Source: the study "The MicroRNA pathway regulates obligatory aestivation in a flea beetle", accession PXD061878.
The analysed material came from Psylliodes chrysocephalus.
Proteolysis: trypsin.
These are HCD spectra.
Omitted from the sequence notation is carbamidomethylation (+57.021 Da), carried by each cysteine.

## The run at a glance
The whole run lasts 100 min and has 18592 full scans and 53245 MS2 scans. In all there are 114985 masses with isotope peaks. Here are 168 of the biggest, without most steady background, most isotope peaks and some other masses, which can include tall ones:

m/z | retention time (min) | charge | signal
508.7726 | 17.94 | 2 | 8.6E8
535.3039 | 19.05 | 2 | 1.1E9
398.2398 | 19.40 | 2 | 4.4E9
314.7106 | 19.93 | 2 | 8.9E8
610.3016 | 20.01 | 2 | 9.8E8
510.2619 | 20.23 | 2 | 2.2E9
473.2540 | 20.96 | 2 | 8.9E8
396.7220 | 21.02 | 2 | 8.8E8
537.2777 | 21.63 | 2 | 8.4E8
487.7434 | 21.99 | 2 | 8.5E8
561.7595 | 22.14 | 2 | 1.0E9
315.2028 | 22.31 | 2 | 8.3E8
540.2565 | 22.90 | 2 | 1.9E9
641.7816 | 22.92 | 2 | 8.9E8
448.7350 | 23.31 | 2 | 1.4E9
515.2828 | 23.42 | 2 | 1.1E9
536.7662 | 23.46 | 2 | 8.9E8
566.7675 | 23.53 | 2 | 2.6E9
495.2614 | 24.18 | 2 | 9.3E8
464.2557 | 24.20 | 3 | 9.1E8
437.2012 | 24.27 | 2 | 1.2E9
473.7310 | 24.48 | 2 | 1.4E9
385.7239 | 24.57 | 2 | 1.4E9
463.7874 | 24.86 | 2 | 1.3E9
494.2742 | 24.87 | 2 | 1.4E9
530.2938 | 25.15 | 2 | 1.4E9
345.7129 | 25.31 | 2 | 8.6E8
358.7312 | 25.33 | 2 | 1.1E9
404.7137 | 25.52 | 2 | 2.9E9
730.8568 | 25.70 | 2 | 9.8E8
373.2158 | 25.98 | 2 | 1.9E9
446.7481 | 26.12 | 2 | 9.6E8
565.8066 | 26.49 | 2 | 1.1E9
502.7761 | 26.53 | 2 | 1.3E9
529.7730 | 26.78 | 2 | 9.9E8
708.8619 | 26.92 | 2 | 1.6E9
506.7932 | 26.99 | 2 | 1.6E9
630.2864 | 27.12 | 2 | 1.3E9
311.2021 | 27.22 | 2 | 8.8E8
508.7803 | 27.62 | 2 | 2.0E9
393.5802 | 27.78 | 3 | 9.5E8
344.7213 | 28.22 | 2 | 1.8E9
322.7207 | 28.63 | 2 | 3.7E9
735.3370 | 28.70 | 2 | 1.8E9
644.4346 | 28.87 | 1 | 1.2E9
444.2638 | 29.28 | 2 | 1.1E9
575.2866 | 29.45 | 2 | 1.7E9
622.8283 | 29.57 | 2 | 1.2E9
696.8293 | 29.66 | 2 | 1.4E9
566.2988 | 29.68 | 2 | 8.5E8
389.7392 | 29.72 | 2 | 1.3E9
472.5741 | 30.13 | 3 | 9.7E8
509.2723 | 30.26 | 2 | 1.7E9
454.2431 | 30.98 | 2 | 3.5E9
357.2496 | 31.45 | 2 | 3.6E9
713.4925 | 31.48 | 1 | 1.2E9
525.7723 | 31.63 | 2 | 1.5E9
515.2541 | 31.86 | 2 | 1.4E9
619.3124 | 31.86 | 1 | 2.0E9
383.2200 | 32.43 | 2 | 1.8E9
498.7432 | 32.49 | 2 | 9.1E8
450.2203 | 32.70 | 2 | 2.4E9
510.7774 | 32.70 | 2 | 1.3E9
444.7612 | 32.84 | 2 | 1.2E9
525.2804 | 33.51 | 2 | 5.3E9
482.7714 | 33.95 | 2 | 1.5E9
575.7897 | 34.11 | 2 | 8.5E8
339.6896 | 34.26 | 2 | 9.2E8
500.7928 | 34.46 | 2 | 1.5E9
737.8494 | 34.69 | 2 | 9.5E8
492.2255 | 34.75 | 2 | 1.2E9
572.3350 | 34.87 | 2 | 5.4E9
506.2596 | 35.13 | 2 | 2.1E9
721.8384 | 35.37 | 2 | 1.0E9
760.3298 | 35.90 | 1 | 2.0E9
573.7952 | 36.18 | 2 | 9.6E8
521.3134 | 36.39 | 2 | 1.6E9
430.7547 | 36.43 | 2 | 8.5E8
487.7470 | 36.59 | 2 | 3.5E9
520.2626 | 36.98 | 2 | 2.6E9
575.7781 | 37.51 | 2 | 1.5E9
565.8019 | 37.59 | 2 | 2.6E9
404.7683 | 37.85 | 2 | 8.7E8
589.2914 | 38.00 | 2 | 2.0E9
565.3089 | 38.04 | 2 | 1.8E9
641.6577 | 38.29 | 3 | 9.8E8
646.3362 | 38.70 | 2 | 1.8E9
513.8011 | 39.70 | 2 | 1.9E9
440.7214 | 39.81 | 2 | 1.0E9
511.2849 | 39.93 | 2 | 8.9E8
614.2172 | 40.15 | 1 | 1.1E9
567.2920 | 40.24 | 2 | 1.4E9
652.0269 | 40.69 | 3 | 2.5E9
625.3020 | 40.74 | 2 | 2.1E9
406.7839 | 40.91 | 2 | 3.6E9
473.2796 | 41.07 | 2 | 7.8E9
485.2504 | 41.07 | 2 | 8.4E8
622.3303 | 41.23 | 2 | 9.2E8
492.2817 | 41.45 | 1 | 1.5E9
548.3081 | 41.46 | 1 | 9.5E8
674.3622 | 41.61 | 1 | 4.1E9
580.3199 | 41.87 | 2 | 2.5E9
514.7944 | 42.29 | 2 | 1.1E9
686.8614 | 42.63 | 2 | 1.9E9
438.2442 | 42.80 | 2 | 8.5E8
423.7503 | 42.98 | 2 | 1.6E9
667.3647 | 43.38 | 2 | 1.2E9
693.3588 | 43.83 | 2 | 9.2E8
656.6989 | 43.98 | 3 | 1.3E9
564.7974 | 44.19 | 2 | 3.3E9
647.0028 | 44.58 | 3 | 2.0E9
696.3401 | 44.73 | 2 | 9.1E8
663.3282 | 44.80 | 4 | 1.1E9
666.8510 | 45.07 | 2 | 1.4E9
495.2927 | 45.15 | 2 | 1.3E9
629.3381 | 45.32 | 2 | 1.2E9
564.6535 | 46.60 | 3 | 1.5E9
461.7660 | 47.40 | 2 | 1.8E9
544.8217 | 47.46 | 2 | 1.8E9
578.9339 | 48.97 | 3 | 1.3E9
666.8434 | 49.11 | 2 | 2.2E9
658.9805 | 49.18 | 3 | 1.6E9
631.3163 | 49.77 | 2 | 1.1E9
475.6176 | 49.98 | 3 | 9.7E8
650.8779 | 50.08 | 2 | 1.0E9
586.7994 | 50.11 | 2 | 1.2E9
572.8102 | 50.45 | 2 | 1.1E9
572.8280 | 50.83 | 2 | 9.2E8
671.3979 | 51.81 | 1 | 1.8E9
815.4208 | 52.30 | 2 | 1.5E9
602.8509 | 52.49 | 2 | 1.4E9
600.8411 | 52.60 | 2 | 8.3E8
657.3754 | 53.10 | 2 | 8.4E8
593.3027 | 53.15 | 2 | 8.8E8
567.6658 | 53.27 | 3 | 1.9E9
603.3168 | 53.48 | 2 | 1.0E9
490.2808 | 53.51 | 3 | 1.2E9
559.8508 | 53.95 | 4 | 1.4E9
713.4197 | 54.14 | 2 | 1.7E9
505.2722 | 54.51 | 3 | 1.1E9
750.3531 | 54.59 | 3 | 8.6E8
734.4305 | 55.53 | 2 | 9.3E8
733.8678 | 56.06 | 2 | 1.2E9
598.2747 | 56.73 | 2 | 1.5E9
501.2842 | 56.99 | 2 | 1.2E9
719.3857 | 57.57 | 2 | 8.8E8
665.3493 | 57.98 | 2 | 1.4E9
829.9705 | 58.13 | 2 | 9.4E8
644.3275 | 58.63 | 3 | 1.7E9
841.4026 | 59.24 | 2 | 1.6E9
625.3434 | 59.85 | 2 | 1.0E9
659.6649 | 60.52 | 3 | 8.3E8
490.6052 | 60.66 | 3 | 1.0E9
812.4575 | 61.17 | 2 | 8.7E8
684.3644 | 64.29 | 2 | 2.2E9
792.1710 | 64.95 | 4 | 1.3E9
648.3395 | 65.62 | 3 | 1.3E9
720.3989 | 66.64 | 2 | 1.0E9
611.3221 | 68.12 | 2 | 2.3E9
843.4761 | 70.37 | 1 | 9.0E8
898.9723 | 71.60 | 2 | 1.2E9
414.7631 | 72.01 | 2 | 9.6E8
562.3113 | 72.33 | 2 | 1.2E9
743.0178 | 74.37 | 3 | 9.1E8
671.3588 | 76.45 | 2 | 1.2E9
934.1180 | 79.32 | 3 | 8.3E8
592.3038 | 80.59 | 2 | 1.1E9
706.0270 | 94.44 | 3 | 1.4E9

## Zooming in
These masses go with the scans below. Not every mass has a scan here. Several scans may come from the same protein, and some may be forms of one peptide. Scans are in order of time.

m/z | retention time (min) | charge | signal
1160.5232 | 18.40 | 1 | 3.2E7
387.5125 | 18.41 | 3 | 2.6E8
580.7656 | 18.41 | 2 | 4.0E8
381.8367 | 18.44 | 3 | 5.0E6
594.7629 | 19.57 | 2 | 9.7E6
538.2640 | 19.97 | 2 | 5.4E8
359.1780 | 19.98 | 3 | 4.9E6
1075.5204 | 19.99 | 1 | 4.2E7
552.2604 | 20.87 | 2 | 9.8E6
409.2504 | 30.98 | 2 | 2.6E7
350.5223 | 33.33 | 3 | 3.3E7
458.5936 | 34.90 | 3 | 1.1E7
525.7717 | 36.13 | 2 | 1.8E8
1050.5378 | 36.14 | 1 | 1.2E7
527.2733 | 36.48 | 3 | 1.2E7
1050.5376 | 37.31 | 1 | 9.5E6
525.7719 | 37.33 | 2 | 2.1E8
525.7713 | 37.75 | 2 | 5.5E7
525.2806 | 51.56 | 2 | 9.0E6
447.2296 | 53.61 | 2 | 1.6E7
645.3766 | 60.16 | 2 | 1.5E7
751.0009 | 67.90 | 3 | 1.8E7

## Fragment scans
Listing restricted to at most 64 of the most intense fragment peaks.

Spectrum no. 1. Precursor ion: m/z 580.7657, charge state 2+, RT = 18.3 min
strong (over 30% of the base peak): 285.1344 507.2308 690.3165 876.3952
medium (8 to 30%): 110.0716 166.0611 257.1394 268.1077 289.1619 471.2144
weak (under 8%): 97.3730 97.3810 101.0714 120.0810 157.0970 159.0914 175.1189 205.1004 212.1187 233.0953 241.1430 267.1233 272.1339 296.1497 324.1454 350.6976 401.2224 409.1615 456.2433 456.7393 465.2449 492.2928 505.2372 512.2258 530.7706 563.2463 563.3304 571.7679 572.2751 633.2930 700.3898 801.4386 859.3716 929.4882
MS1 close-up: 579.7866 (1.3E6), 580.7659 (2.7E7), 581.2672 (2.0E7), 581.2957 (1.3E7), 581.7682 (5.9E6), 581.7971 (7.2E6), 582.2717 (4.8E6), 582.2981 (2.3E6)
Candidate peptides: {"FHWGQSENR": "very high"}
Fragment ions:
285.1344  b2
876.3952  y7
690.3165  y6
507.2308  y8²⁺
257.1394  a2
471.2144  b3
110.0716  Imm-H
289.1619  y2
175.1189  y1
324.1454  int HW
859.3716  y7-NH3
505.2372  y4
633.2930  y5
296.1497  int HW-CO
120.0810  Imm-F
101.0714  Imm-Q
159.0914  Imm-W
267.1233  b2-H2O
272.1339  y2-NH3

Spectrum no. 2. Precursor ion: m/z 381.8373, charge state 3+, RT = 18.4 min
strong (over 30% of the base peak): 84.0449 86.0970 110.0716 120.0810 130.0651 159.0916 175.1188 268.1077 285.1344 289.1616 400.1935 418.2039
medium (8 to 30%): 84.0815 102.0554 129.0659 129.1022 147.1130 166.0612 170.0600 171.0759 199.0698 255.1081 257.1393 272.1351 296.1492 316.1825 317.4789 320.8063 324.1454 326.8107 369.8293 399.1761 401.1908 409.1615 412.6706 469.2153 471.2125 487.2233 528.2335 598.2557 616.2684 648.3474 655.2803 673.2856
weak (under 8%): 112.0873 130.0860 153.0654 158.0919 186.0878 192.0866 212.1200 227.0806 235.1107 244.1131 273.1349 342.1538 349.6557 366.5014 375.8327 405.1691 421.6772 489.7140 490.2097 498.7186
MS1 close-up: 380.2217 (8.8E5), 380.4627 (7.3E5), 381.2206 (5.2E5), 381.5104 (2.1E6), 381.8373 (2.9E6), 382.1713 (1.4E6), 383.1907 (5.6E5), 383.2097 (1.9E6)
Compared with scan 1, this peptide measures about 17.03 Da lighter. Shared peaks include that scan's b2, b3, y1 and y2. Shifted by that mass, divided by the ion's charge: that scan's y5 to 616.2684, y6 to 673.2856, y8²⁺ to 498.7186.
Candidate peptides: {"FHWGQ[-17.0265]SENR": "moderate"}
Fragment ions:
285.1344  b2
120.0810  Imm-F
289.1616  y2
400.1935  y3-H2O
110.0716  Imm-H
84.0449  Imm-E-H2O
418.2039  y3
159.0916  Imm-W
175.1188  y1
616.2684  y5
257.1393  a2
102.0554  Imm-E
272.1351  y2-NH3
471.2125  b3
324.1454  int HW
598.2557  y5-H2O
487.2233  y4-H2O
655.2803  y6-H2O
171.0759  int Q[-17.0265]S-CO
199.0698  int Q[-17.0265]S
296.1492  int HW-CO
528.2335  b4
673.2856  y6
112.0873  Imm-R-NH3
375.8327  p-H2O³⁺
158.0919  y1-NH3
489.7140  y8-H2O²⁺
498.7186  y8²⁺
421.6772  y7-NH3²⁺
244.1131  y4-H2O²⁺

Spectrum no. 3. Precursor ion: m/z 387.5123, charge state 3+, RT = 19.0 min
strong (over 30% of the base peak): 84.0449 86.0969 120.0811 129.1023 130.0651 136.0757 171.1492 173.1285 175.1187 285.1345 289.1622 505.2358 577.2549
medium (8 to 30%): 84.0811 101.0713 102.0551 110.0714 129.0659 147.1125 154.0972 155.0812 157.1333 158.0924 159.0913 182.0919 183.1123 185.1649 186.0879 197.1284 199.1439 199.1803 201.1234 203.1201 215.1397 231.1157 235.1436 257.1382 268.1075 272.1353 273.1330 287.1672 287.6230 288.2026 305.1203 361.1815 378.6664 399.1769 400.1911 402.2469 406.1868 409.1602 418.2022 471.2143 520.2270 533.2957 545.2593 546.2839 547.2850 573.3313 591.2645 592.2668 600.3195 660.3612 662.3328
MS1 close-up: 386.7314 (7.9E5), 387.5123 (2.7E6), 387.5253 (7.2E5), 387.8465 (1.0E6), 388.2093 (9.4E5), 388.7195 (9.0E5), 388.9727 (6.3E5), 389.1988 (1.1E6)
The same neutral mass as scan 1, in a different charge state. The peaks in common include that scan's b2, b3, y1, y2 and y4.
Candidate peptides: {"FHWGQSENR": "very high"}
Fragment ions:
120.0811  Imm-F
289.1622  y2
285.1345  b2
175.1187  y1
84.0449  Imm-E-H2O
505.2358  y4
418.2022  y3
110.0714  Imm-H
102.0551  Imm-E
159.0913  Imm-W
400.1911  y3-H2O
471.2143  b3
101.0713  Imm-Q
272.1353  y2-NH3
158.0924  y1-NH3
257.1382  a2

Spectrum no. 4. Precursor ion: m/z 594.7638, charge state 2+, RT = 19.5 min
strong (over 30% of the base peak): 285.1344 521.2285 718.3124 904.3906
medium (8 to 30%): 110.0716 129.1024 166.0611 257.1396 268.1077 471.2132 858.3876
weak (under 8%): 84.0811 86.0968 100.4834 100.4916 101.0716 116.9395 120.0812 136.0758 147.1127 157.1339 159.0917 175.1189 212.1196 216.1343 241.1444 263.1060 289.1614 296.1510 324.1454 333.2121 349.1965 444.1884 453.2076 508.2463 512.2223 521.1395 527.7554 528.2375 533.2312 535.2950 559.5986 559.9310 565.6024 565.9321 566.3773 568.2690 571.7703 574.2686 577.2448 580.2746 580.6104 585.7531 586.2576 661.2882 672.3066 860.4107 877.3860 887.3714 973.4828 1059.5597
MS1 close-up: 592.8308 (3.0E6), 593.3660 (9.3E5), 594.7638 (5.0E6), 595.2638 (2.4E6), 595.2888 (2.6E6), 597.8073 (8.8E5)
Relative to scan 1, this peptide measures about 28.00 Da heavier. The peaks in common include that scan's b2, b3, y1 and y2. Shifted by that mass, divided by the ion's charge: scan 1's y4 to 533.2312, y5 to 661.2882, y6 to 718.3124, y7 to 904.3906, y8²⁺ to 521.2285.
Candidate peptides: {"FHWGQS[+27.9949]ENR": "high"}
Fragment ions:
285.1344  b2
904.3906  y7
521.2285  y8²⁺
718.3124  y6
257.1396  a2
471.2132  b3
110.0716  Imm-H
289.1614  y2
175.1189  y1
324.1454  int HW
887.3714  y7-NH3
120.0812  Imm-F
586.2576  p-H2O²⁺ isotope
296.1510  int HW-CO
585.7531  p-H2O²⁺
444.1884  y7-NH3²⁺
661.2882  y5
159.0917  Imm-W
101.0716  Imm-Q
453.2076  b3-H2O
533.2312  y4
512.2223  y8-H2O²⁺
528.2375  b4

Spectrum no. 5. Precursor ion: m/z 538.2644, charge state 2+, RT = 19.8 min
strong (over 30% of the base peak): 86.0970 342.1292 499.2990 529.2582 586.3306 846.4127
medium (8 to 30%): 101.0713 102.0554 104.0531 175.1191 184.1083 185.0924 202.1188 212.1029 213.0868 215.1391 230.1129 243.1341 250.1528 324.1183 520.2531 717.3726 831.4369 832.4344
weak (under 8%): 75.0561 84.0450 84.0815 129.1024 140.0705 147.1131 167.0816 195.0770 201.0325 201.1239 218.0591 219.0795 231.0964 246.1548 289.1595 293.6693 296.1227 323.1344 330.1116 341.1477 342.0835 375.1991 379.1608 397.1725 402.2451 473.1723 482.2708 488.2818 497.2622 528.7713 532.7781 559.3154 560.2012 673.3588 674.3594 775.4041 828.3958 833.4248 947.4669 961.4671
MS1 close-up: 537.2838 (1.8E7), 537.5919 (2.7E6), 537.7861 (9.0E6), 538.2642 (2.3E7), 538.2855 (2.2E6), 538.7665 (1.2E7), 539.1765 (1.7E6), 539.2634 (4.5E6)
Candidate peptides: {"QTEMSPLNR": "very high"}
Fragment ions:
529.2582  p-H2O²⁺
499.2990  y4
586.3306  y5
86.0970  Imm-L/I
342.1292  b3-NH3
846.4127  y7
717.3726  y6
212.1029  b2-H2O
102.0554  Imm-E
185.0924  int SP
213.0868  b2-NH3
175.1191  y1
250.1528  y4²⁺
230.1129  b2
101.0713  a1
104.0531  Imm-M
202.1188  a2
84.0450  Imm-E-H2O
289.1595  y2
947.4669  y8
341.1477  b3-H2O
482.2708  y4-NH3
402.2451  y3
219.0795  int MS
293.6693  y5²⁺
828.3958  y7-H2O
560.2012  b5-NH3
473.1723  b4-NH3
231.0964  int TE
167.0816  int SP-H2O
Probable second peptide in the scan: LEGTNAIEAR (2+, m/z 537.28): b2 243.1341, y2 246.1548, y3 375.1991, y4 488.2818, y5 559.3154, y6 673.3588, y8 831.4369

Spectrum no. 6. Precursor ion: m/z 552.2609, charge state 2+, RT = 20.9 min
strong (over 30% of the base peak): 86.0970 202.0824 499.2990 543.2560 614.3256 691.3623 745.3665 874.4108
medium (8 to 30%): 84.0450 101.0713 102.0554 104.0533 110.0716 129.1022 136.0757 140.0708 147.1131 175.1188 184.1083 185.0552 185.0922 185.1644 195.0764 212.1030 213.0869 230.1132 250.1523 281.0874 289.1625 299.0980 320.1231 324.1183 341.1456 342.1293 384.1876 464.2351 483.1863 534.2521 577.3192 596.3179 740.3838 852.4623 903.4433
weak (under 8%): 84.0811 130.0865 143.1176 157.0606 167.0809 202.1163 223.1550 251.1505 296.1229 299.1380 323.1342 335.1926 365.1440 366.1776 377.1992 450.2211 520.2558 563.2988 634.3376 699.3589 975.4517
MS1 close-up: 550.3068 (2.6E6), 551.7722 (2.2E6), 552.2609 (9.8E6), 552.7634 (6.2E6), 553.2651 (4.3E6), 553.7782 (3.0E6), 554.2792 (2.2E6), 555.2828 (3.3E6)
Compared with scan 5, this peptide measures about 27.99 Da heavier. Recurring here: that scan's b2, y1, y2, y4 and y4²⁺. Shifted by that mass: scan 5's y5 to 614.3256, y6 to 745.3665, y7 to 874.4108, y8 to 975.4517.
Candidate peptides: {"QTEMS[+27.9949]PLNR": "high"}
Fragment ions:
543.2560  p-H2O²⁺
614.3256  y5
499.2990  y4
86.0970  Imm-L/I
745.3665  y6
874.4108  y7
342.1293  b3-NH3
212.1030  b2-H2O
102.0554  Imm-E
213.0869  b2-NH3
250.1523  y4²⁺
175.1188  y1
230.1132  b2
596.3179  y5-H2O
289.1625  y2
101.0713  a1
341.1456  b3-H2O
104.0533  Imm-M
84.0450  Imm-E-H2O
202.1163  a2
975.4517  y8

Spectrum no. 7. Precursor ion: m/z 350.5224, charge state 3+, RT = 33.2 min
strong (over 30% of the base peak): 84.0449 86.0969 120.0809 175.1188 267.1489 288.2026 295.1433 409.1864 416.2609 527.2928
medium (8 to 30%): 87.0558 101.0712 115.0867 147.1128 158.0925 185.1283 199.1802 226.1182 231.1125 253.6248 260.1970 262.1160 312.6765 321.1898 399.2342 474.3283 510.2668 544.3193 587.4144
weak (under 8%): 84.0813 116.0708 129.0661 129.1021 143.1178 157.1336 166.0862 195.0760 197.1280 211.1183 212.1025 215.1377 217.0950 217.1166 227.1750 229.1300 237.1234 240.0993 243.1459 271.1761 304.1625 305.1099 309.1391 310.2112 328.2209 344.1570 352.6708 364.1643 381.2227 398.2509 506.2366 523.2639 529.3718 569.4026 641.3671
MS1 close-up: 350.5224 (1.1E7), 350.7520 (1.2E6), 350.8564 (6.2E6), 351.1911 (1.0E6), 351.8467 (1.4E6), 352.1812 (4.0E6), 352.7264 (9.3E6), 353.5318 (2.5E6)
Candidate peptides: {"FFNPQQLR": "very high"}
Fragment ions:
120.0809  Imm-F
416.2609  y3
84.0449  Imm-Q-NH3
86.0969  Imm-L/I
267.1489  a2
295.1433  b2
175.1188  y1
288.2026  y2
409.1864  b3
527.2928  y4-NH3
312.6765  y5-NH3²⁺
321.1898  y5²⁺
399.2342  y3-NH3
87.0558  Imm-N
226.1182  int PQ
544.3193  y4
101.0712  Imm-Q
158.0925  y1-NH3
262.1160  int FN
398.2509  y3-H2O
271.1761  y2-NH3
506.2366  b4
212.1025  int NP
641.3671  y5

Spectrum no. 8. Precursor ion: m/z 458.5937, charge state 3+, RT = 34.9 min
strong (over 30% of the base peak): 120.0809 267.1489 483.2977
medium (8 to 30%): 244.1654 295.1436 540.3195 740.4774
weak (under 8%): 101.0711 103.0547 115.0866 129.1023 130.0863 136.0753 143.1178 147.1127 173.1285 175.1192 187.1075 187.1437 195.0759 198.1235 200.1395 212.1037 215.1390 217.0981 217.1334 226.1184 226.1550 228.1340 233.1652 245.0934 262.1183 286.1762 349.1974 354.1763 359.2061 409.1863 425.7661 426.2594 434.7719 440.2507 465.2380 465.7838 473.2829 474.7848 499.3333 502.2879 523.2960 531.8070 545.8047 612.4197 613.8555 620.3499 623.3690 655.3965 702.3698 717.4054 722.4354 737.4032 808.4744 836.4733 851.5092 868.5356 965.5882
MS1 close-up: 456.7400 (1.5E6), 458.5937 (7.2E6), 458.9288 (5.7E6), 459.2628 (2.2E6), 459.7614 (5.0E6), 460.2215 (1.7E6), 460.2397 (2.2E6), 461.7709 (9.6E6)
Relative to scan 7, this peptide measures about 324.21 Da heavier. Shared peaks include that scan's b2 and b3. Shifted by that mass: that scan's y1 to 499.3333 (y4 here), y2 to 612.4197 (y5 here), y3 to 740.4774 (y6 here), y4 to 868.5356 (y7 here), y5 to 965.5882 (y8 here).
Candidate peptides: {"FFNPQQLRVPK": "very high"}
Fragment ions:
120.0809  Imm-F
483.2977  y8²⁺
267.1489  a2
540.3195  y9²⁺
244.1654  y2
740.4774  y6
295.1436  b2
226.1184  int PQ
147.1127  y1
531.8070  y9-NH3²⁺
965.5882  y8
129.1023  y1-H2O
612.4197  y5
613.8555  y10²⁺
262.1183  int FN
868.5356  y7
426.2594  y7-NH3²⁺
722.4354  int PQQLRV
499.3333  y4
434.7719  y7²⁺
474.7848  y8-NH3²⁺
226.1550  y2-H2O
130.0863  y1-NH3
354.1763  int PQQ
101.0711  Imm-Q
198.1235  int PQ-CO
851.5092  y7-NH3
409.1863  b3
212.1037  int NP

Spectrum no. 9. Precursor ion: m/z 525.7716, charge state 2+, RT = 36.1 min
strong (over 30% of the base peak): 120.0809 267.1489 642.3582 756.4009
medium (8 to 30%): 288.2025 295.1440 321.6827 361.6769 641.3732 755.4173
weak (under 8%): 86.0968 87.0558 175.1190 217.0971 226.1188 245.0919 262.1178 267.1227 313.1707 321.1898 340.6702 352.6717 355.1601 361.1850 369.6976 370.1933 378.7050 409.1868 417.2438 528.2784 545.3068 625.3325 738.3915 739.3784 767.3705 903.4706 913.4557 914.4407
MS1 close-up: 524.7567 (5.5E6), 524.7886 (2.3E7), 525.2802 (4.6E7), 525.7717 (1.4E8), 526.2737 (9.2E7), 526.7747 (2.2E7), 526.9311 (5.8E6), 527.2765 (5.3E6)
Against scan 7, the neutral mass is about 0.98 Da heavier. Shared peaks include scan 7's b2, b3, y1 and y2. Moved by the same mass, divided by the ion's charge: that scan's y3 to 417.2438, y4 to 545.3068, y5 to 642.3582, y5²⁺ to 321.6827.
Candidate peptides: {"FFNPQQ[+0.9840]LR": "very high"}
Fragment ions:
120.0809  Imm-F
267.1489  a2
642.3582  y5
756.4009  y6
295.1440  b2
321.6827  y5²⁺
288.2025  y2
262.1178  int FN
87.0558  Imm-N
175.1190  y1
903.4706  y7
409.1868  b3
739.3784  y6-NH3
545.3068  y4
417.2438  y3
226.1188  int PQ
625.3325  y5-NH3
378.7050  y6²⁺
313.1707  y5-NH3²⁺
86.0968  Imm-L/I
370.1933  y6-NH3²⁺
528.2784  y4-NH3
355.1601  int PQQ[+0.9840]

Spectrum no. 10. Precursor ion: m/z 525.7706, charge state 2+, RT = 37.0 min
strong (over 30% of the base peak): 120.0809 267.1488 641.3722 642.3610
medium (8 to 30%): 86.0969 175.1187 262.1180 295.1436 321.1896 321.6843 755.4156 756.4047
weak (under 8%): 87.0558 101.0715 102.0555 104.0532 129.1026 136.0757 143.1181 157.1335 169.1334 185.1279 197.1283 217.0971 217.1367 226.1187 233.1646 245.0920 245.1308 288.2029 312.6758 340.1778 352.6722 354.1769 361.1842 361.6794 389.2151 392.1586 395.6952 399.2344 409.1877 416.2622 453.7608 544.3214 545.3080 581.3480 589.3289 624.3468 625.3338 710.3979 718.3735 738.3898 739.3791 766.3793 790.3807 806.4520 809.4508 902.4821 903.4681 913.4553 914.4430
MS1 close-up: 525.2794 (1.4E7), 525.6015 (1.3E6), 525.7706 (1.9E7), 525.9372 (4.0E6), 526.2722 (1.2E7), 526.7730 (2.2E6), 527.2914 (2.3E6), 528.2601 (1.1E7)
Same precursor as scan 9. A modification may sit on another residue here, which would move the fragments between the two sites. Recurring here: scan 9's b3, y1, y2, y4, y5, y5²⁺, y6 and y7.
Candidate peptides: {"FFNPQ[+0.9840]QLR": "high", "FFN[+0.9840]PQQLR": "very low"}
Same sequence; the site is what is uncertain.
Fragment ions (best match):
120.0809  Imm-F
267.1488  a2
642.3610  y5
756.4047  y6
295.1436  b2
86.0969  Imm-L/I
321.6843  y5²⁺
175.1187  y1
262.1180  int FN
87.0558  Imm-N
416.2622  y3
903.4681  y7
409.1877  b3
288.2029  y2
739.3791  y6-NH3
101.0715  Imm-Q
545.3080  y4
399.2344  y3-NH3
625.3338  y5-NH3
392.1586  b3-NH3

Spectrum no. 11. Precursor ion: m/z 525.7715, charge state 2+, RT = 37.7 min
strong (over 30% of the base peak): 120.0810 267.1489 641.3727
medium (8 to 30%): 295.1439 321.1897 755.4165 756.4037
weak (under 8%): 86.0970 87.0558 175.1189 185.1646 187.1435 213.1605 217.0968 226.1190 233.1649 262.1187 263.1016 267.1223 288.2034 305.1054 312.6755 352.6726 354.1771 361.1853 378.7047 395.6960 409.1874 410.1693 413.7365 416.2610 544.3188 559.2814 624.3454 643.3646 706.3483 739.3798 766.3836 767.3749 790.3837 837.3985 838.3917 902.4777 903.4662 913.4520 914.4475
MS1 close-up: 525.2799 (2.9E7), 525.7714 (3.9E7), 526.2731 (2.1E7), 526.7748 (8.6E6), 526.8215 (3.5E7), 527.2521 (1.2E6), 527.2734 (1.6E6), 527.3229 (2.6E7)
Same precursor as scan 9, but 2 min later. A modification may sit on another residue here, which would move the fragments between the two sites. The peaks in common include that scan's b2, y1, y2, y6, y6²⁺ and y7.
Candidate peptides: {"FFN[+0.9840]PQQLR": "very high"}
Fragment ions:
120.0810  Imm-F
641.3727  y5
267.1489  a2
756.4037  y6
321.1897  y5²⁺
295.1439  b2
175.1189  y1
86.0970  Imm-L/I
903.4662  y7
416.2610  y3
410.1693  b3
544.3188  y4
288.2034  y2
226.1190  int PQ
378.7047  y6²⁺
624.3454  y5-NH3
739.3798  y6-NH3
354.1771  int PQQ
263.1016  int FN[+0.9840]
312.6755  y5-NH3²⁺

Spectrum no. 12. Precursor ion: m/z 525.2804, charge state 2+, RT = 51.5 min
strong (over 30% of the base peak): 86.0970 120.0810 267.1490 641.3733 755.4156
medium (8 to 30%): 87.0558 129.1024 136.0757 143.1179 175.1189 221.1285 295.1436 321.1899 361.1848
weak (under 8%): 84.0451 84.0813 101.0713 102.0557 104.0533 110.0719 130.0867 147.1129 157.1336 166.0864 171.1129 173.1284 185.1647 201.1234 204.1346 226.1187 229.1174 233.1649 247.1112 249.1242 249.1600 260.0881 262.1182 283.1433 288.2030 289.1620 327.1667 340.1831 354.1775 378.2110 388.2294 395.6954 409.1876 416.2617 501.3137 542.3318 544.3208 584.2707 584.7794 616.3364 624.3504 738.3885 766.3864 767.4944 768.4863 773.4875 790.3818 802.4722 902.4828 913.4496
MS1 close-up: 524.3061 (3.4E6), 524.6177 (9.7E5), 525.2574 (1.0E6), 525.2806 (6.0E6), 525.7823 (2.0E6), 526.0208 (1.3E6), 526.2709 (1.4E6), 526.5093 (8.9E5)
Same neutral mass as scan 7, in a different charge state, but 18 min later. Shared peaks include that scan's b2, b3, y1, y2, y3, y4, y5 and y5²⁺.
Candidate peptides: {"FFNPQQLR": "very high"}
Fragment ions:
120.0810  Imm-F
641.3733  y5
267.1490  a2
86.0970  Imm-L/I
755.4156  y6
295.1436  b2
321.1899  y5²⁺
175.1189  y1
87.0558  Imm-N
262.1182  int FN
416.2617  y3
409.1876  b3
544.3208  y4
902.4828  y7
226.1187  int PQ
288.2030  y2
84.0451  Imm-Q-NH3
354.1775  int PQQ
101.0713  Imm-Q
624.3504  y5-NH3
378.2110  y6²⁺
738.3885  y6-NH3

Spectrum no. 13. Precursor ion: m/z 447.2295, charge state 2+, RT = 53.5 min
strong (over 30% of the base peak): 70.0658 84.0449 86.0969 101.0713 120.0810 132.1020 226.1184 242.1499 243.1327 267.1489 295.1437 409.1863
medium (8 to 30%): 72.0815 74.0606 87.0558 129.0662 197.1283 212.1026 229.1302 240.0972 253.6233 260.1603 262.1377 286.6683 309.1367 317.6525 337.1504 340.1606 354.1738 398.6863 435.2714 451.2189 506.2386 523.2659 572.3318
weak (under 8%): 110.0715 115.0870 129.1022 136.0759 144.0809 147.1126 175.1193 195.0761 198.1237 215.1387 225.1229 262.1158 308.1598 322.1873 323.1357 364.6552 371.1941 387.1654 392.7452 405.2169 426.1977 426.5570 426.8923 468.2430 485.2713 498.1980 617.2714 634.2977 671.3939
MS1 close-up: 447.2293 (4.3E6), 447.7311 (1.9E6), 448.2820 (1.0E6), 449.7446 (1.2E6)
Against scan 7, this peptide measures about 156.10 Da lighter. Recurring here: scan 7's b2, b3 and b4. Shifted by that mass: scan 7's y2 to 132.1020 (y1 here), y3 to 260.1603 (y2 here), y5 to 485.2713 (y4 here).
Candidate peptides: {"FFNPQQL": "high"}
Fragment ions:
86.0969  Imm-L/I
120.0810  Imm-F
84.0449  Imm-Q-NH3
267.1489  a2
409.1863  b3
226.1184  int PQ
132.1020  y1
243.1327  y2-NH3
101.0713  Imm-Q
295.1437  b2
242.1499  y2-H2O
70.0658  Imm-P
354.1738  int PQQ
87.0558  Imm-N
340.1606  int NPQ
260.1603  y2
506.2386  b4
212.1026  int NP
468.2430  y4-NH3
485.2713  y4
617.2714  b5-NH3
262.1158  int FN
198.1237  int PQ-CO
634.2977  b5
371.1941  y3-NH3

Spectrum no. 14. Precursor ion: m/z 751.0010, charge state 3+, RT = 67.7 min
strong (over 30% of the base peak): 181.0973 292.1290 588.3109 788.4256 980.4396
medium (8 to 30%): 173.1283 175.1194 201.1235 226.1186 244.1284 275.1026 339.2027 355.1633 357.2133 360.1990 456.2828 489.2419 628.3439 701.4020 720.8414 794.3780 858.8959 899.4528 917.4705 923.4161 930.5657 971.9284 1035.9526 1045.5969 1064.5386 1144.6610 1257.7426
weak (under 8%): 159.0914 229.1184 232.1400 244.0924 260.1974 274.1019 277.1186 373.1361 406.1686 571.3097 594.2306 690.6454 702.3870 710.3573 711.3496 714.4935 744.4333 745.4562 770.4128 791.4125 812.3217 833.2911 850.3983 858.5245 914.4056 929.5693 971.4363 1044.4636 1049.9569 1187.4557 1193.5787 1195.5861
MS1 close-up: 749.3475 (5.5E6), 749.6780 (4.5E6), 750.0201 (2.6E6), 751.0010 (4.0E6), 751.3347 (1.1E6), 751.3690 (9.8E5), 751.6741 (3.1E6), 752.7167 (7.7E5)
Candidate peptides: {"YQNEEFPQEFESLVEQGR with a sodium ion in place of a proton (+21.982 Da) (unlocalised)": "high"}
Fragment ions:
980.4396  y16²⁺
588.3109  y5
788.4256  y7
292.1290  b2
489.2419  y4
794.3780  y13²⁺
720.8414  y12²⁺
226.1186  int PQ
1035.9526  y17-NH3²⁺
360.1990  y3
201.1235  int SL
971.9284  y16-NH3²⁺
858.8959  y14²⁺
917.4705  y8
923.4161  y15²⁺
275.1026  b2-NH3
173.1283  int SL-CO
175.1194  y1
1064.5386  y9
899.4528  y8-H2O
229.1184  int VE
971.4363  y16-H2O²⁺
244.0924  int NE
232.1400  y2
914.4056  y15-H2O²⁺
1044.4636  y17²⁺
373.1361  int NEE
1187.4557  b9
277.1186  int EF
770.4128  y7-H2O
406.1686  b3

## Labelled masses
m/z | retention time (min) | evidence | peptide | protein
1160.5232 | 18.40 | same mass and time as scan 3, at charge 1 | FHWGQSENR | Uncharacterized protein (A0A9P0CBI3)
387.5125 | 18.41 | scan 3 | FHWGQSENR | Uncharacterized protein (A0A9P0CBI3)
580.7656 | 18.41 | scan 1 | FHWGQSENR | Uncharacterized protein (A0A9P0CBI3)
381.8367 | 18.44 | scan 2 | FHWGQ[-17.0265]SENR (uncertain) | Uncharacterized protein (A0A9P0CBI3), if the peptide is right
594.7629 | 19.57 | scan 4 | FHWGQS[+27.9949]ENR | Uncharacterized protein (A0A9P0CBI3)
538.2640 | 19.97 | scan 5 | QTEMSPLNR | Uncharacterized protein (A0A9P0CBI3)
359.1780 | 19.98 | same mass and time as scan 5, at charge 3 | QTEMSPLNR | Uncharacterized protein (A0A9P0CBI3)
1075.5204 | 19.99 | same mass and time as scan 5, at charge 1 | QTEMSPLNR | Uncharacterized protein (A0A9P0CBI3)
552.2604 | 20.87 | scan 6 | QTEMS[+27.9949]PLNR | Uncharacterized protein (A0A9P0CBI3)
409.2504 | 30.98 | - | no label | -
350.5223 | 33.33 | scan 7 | FFNPQQLR | Uncharacterized protein (A0A9P0CBI3)
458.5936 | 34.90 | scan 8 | FFNPQQLRVPK | Uncharacterized protein (A0A9P0CBI3)
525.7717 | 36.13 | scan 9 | FFNPQQ[+0.9840]LR | Uncharacterized protein (A0A9P0CBI3)
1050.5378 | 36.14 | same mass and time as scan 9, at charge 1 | FFNPQQ[+0.9840]LR | Uncharacterized protein (A0A9P0CBI3)
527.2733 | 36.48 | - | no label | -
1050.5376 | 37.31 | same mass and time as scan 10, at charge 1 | FFNPQ[+0.9840]QLR (site uncertain) | Uncharacterized protein (A0A9P0CBI3)
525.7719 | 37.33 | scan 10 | FFNPQ[+0.9840]QLR (site uncertain) | Uncharacterized protein (A0A9P0CBI3)
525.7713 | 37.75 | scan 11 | FFN[+0.9840]PQQLR | Uncharacterized protein (A0A9P0CBI3)
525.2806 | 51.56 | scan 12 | FFNPQQLR | Uncharacterized protein (A0A9P0CBI3)
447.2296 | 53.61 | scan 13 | FFNPQQL | Uncharacterized protein (A0A9P0CBI3)
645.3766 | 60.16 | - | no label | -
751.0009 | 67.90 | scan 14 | YQNEEFPQEFESLVEQGR plus a sodium ion in place of a proton (+21.982 Da), site not determined | Uncharacterized protein (A0A9P0CBI3)

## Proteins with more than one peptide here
- Scans 1, 3, 4, 5, 6, 7, 8, 9, 10, 11, 12, 13 and 14: 6 peptides of Uncharacterized protein (PSYICH_LOCUS1702, A0A9P0CBI3). These scans cover residues 280-288 and 301-338 of its 375 residues. Scan 2 may belong here too.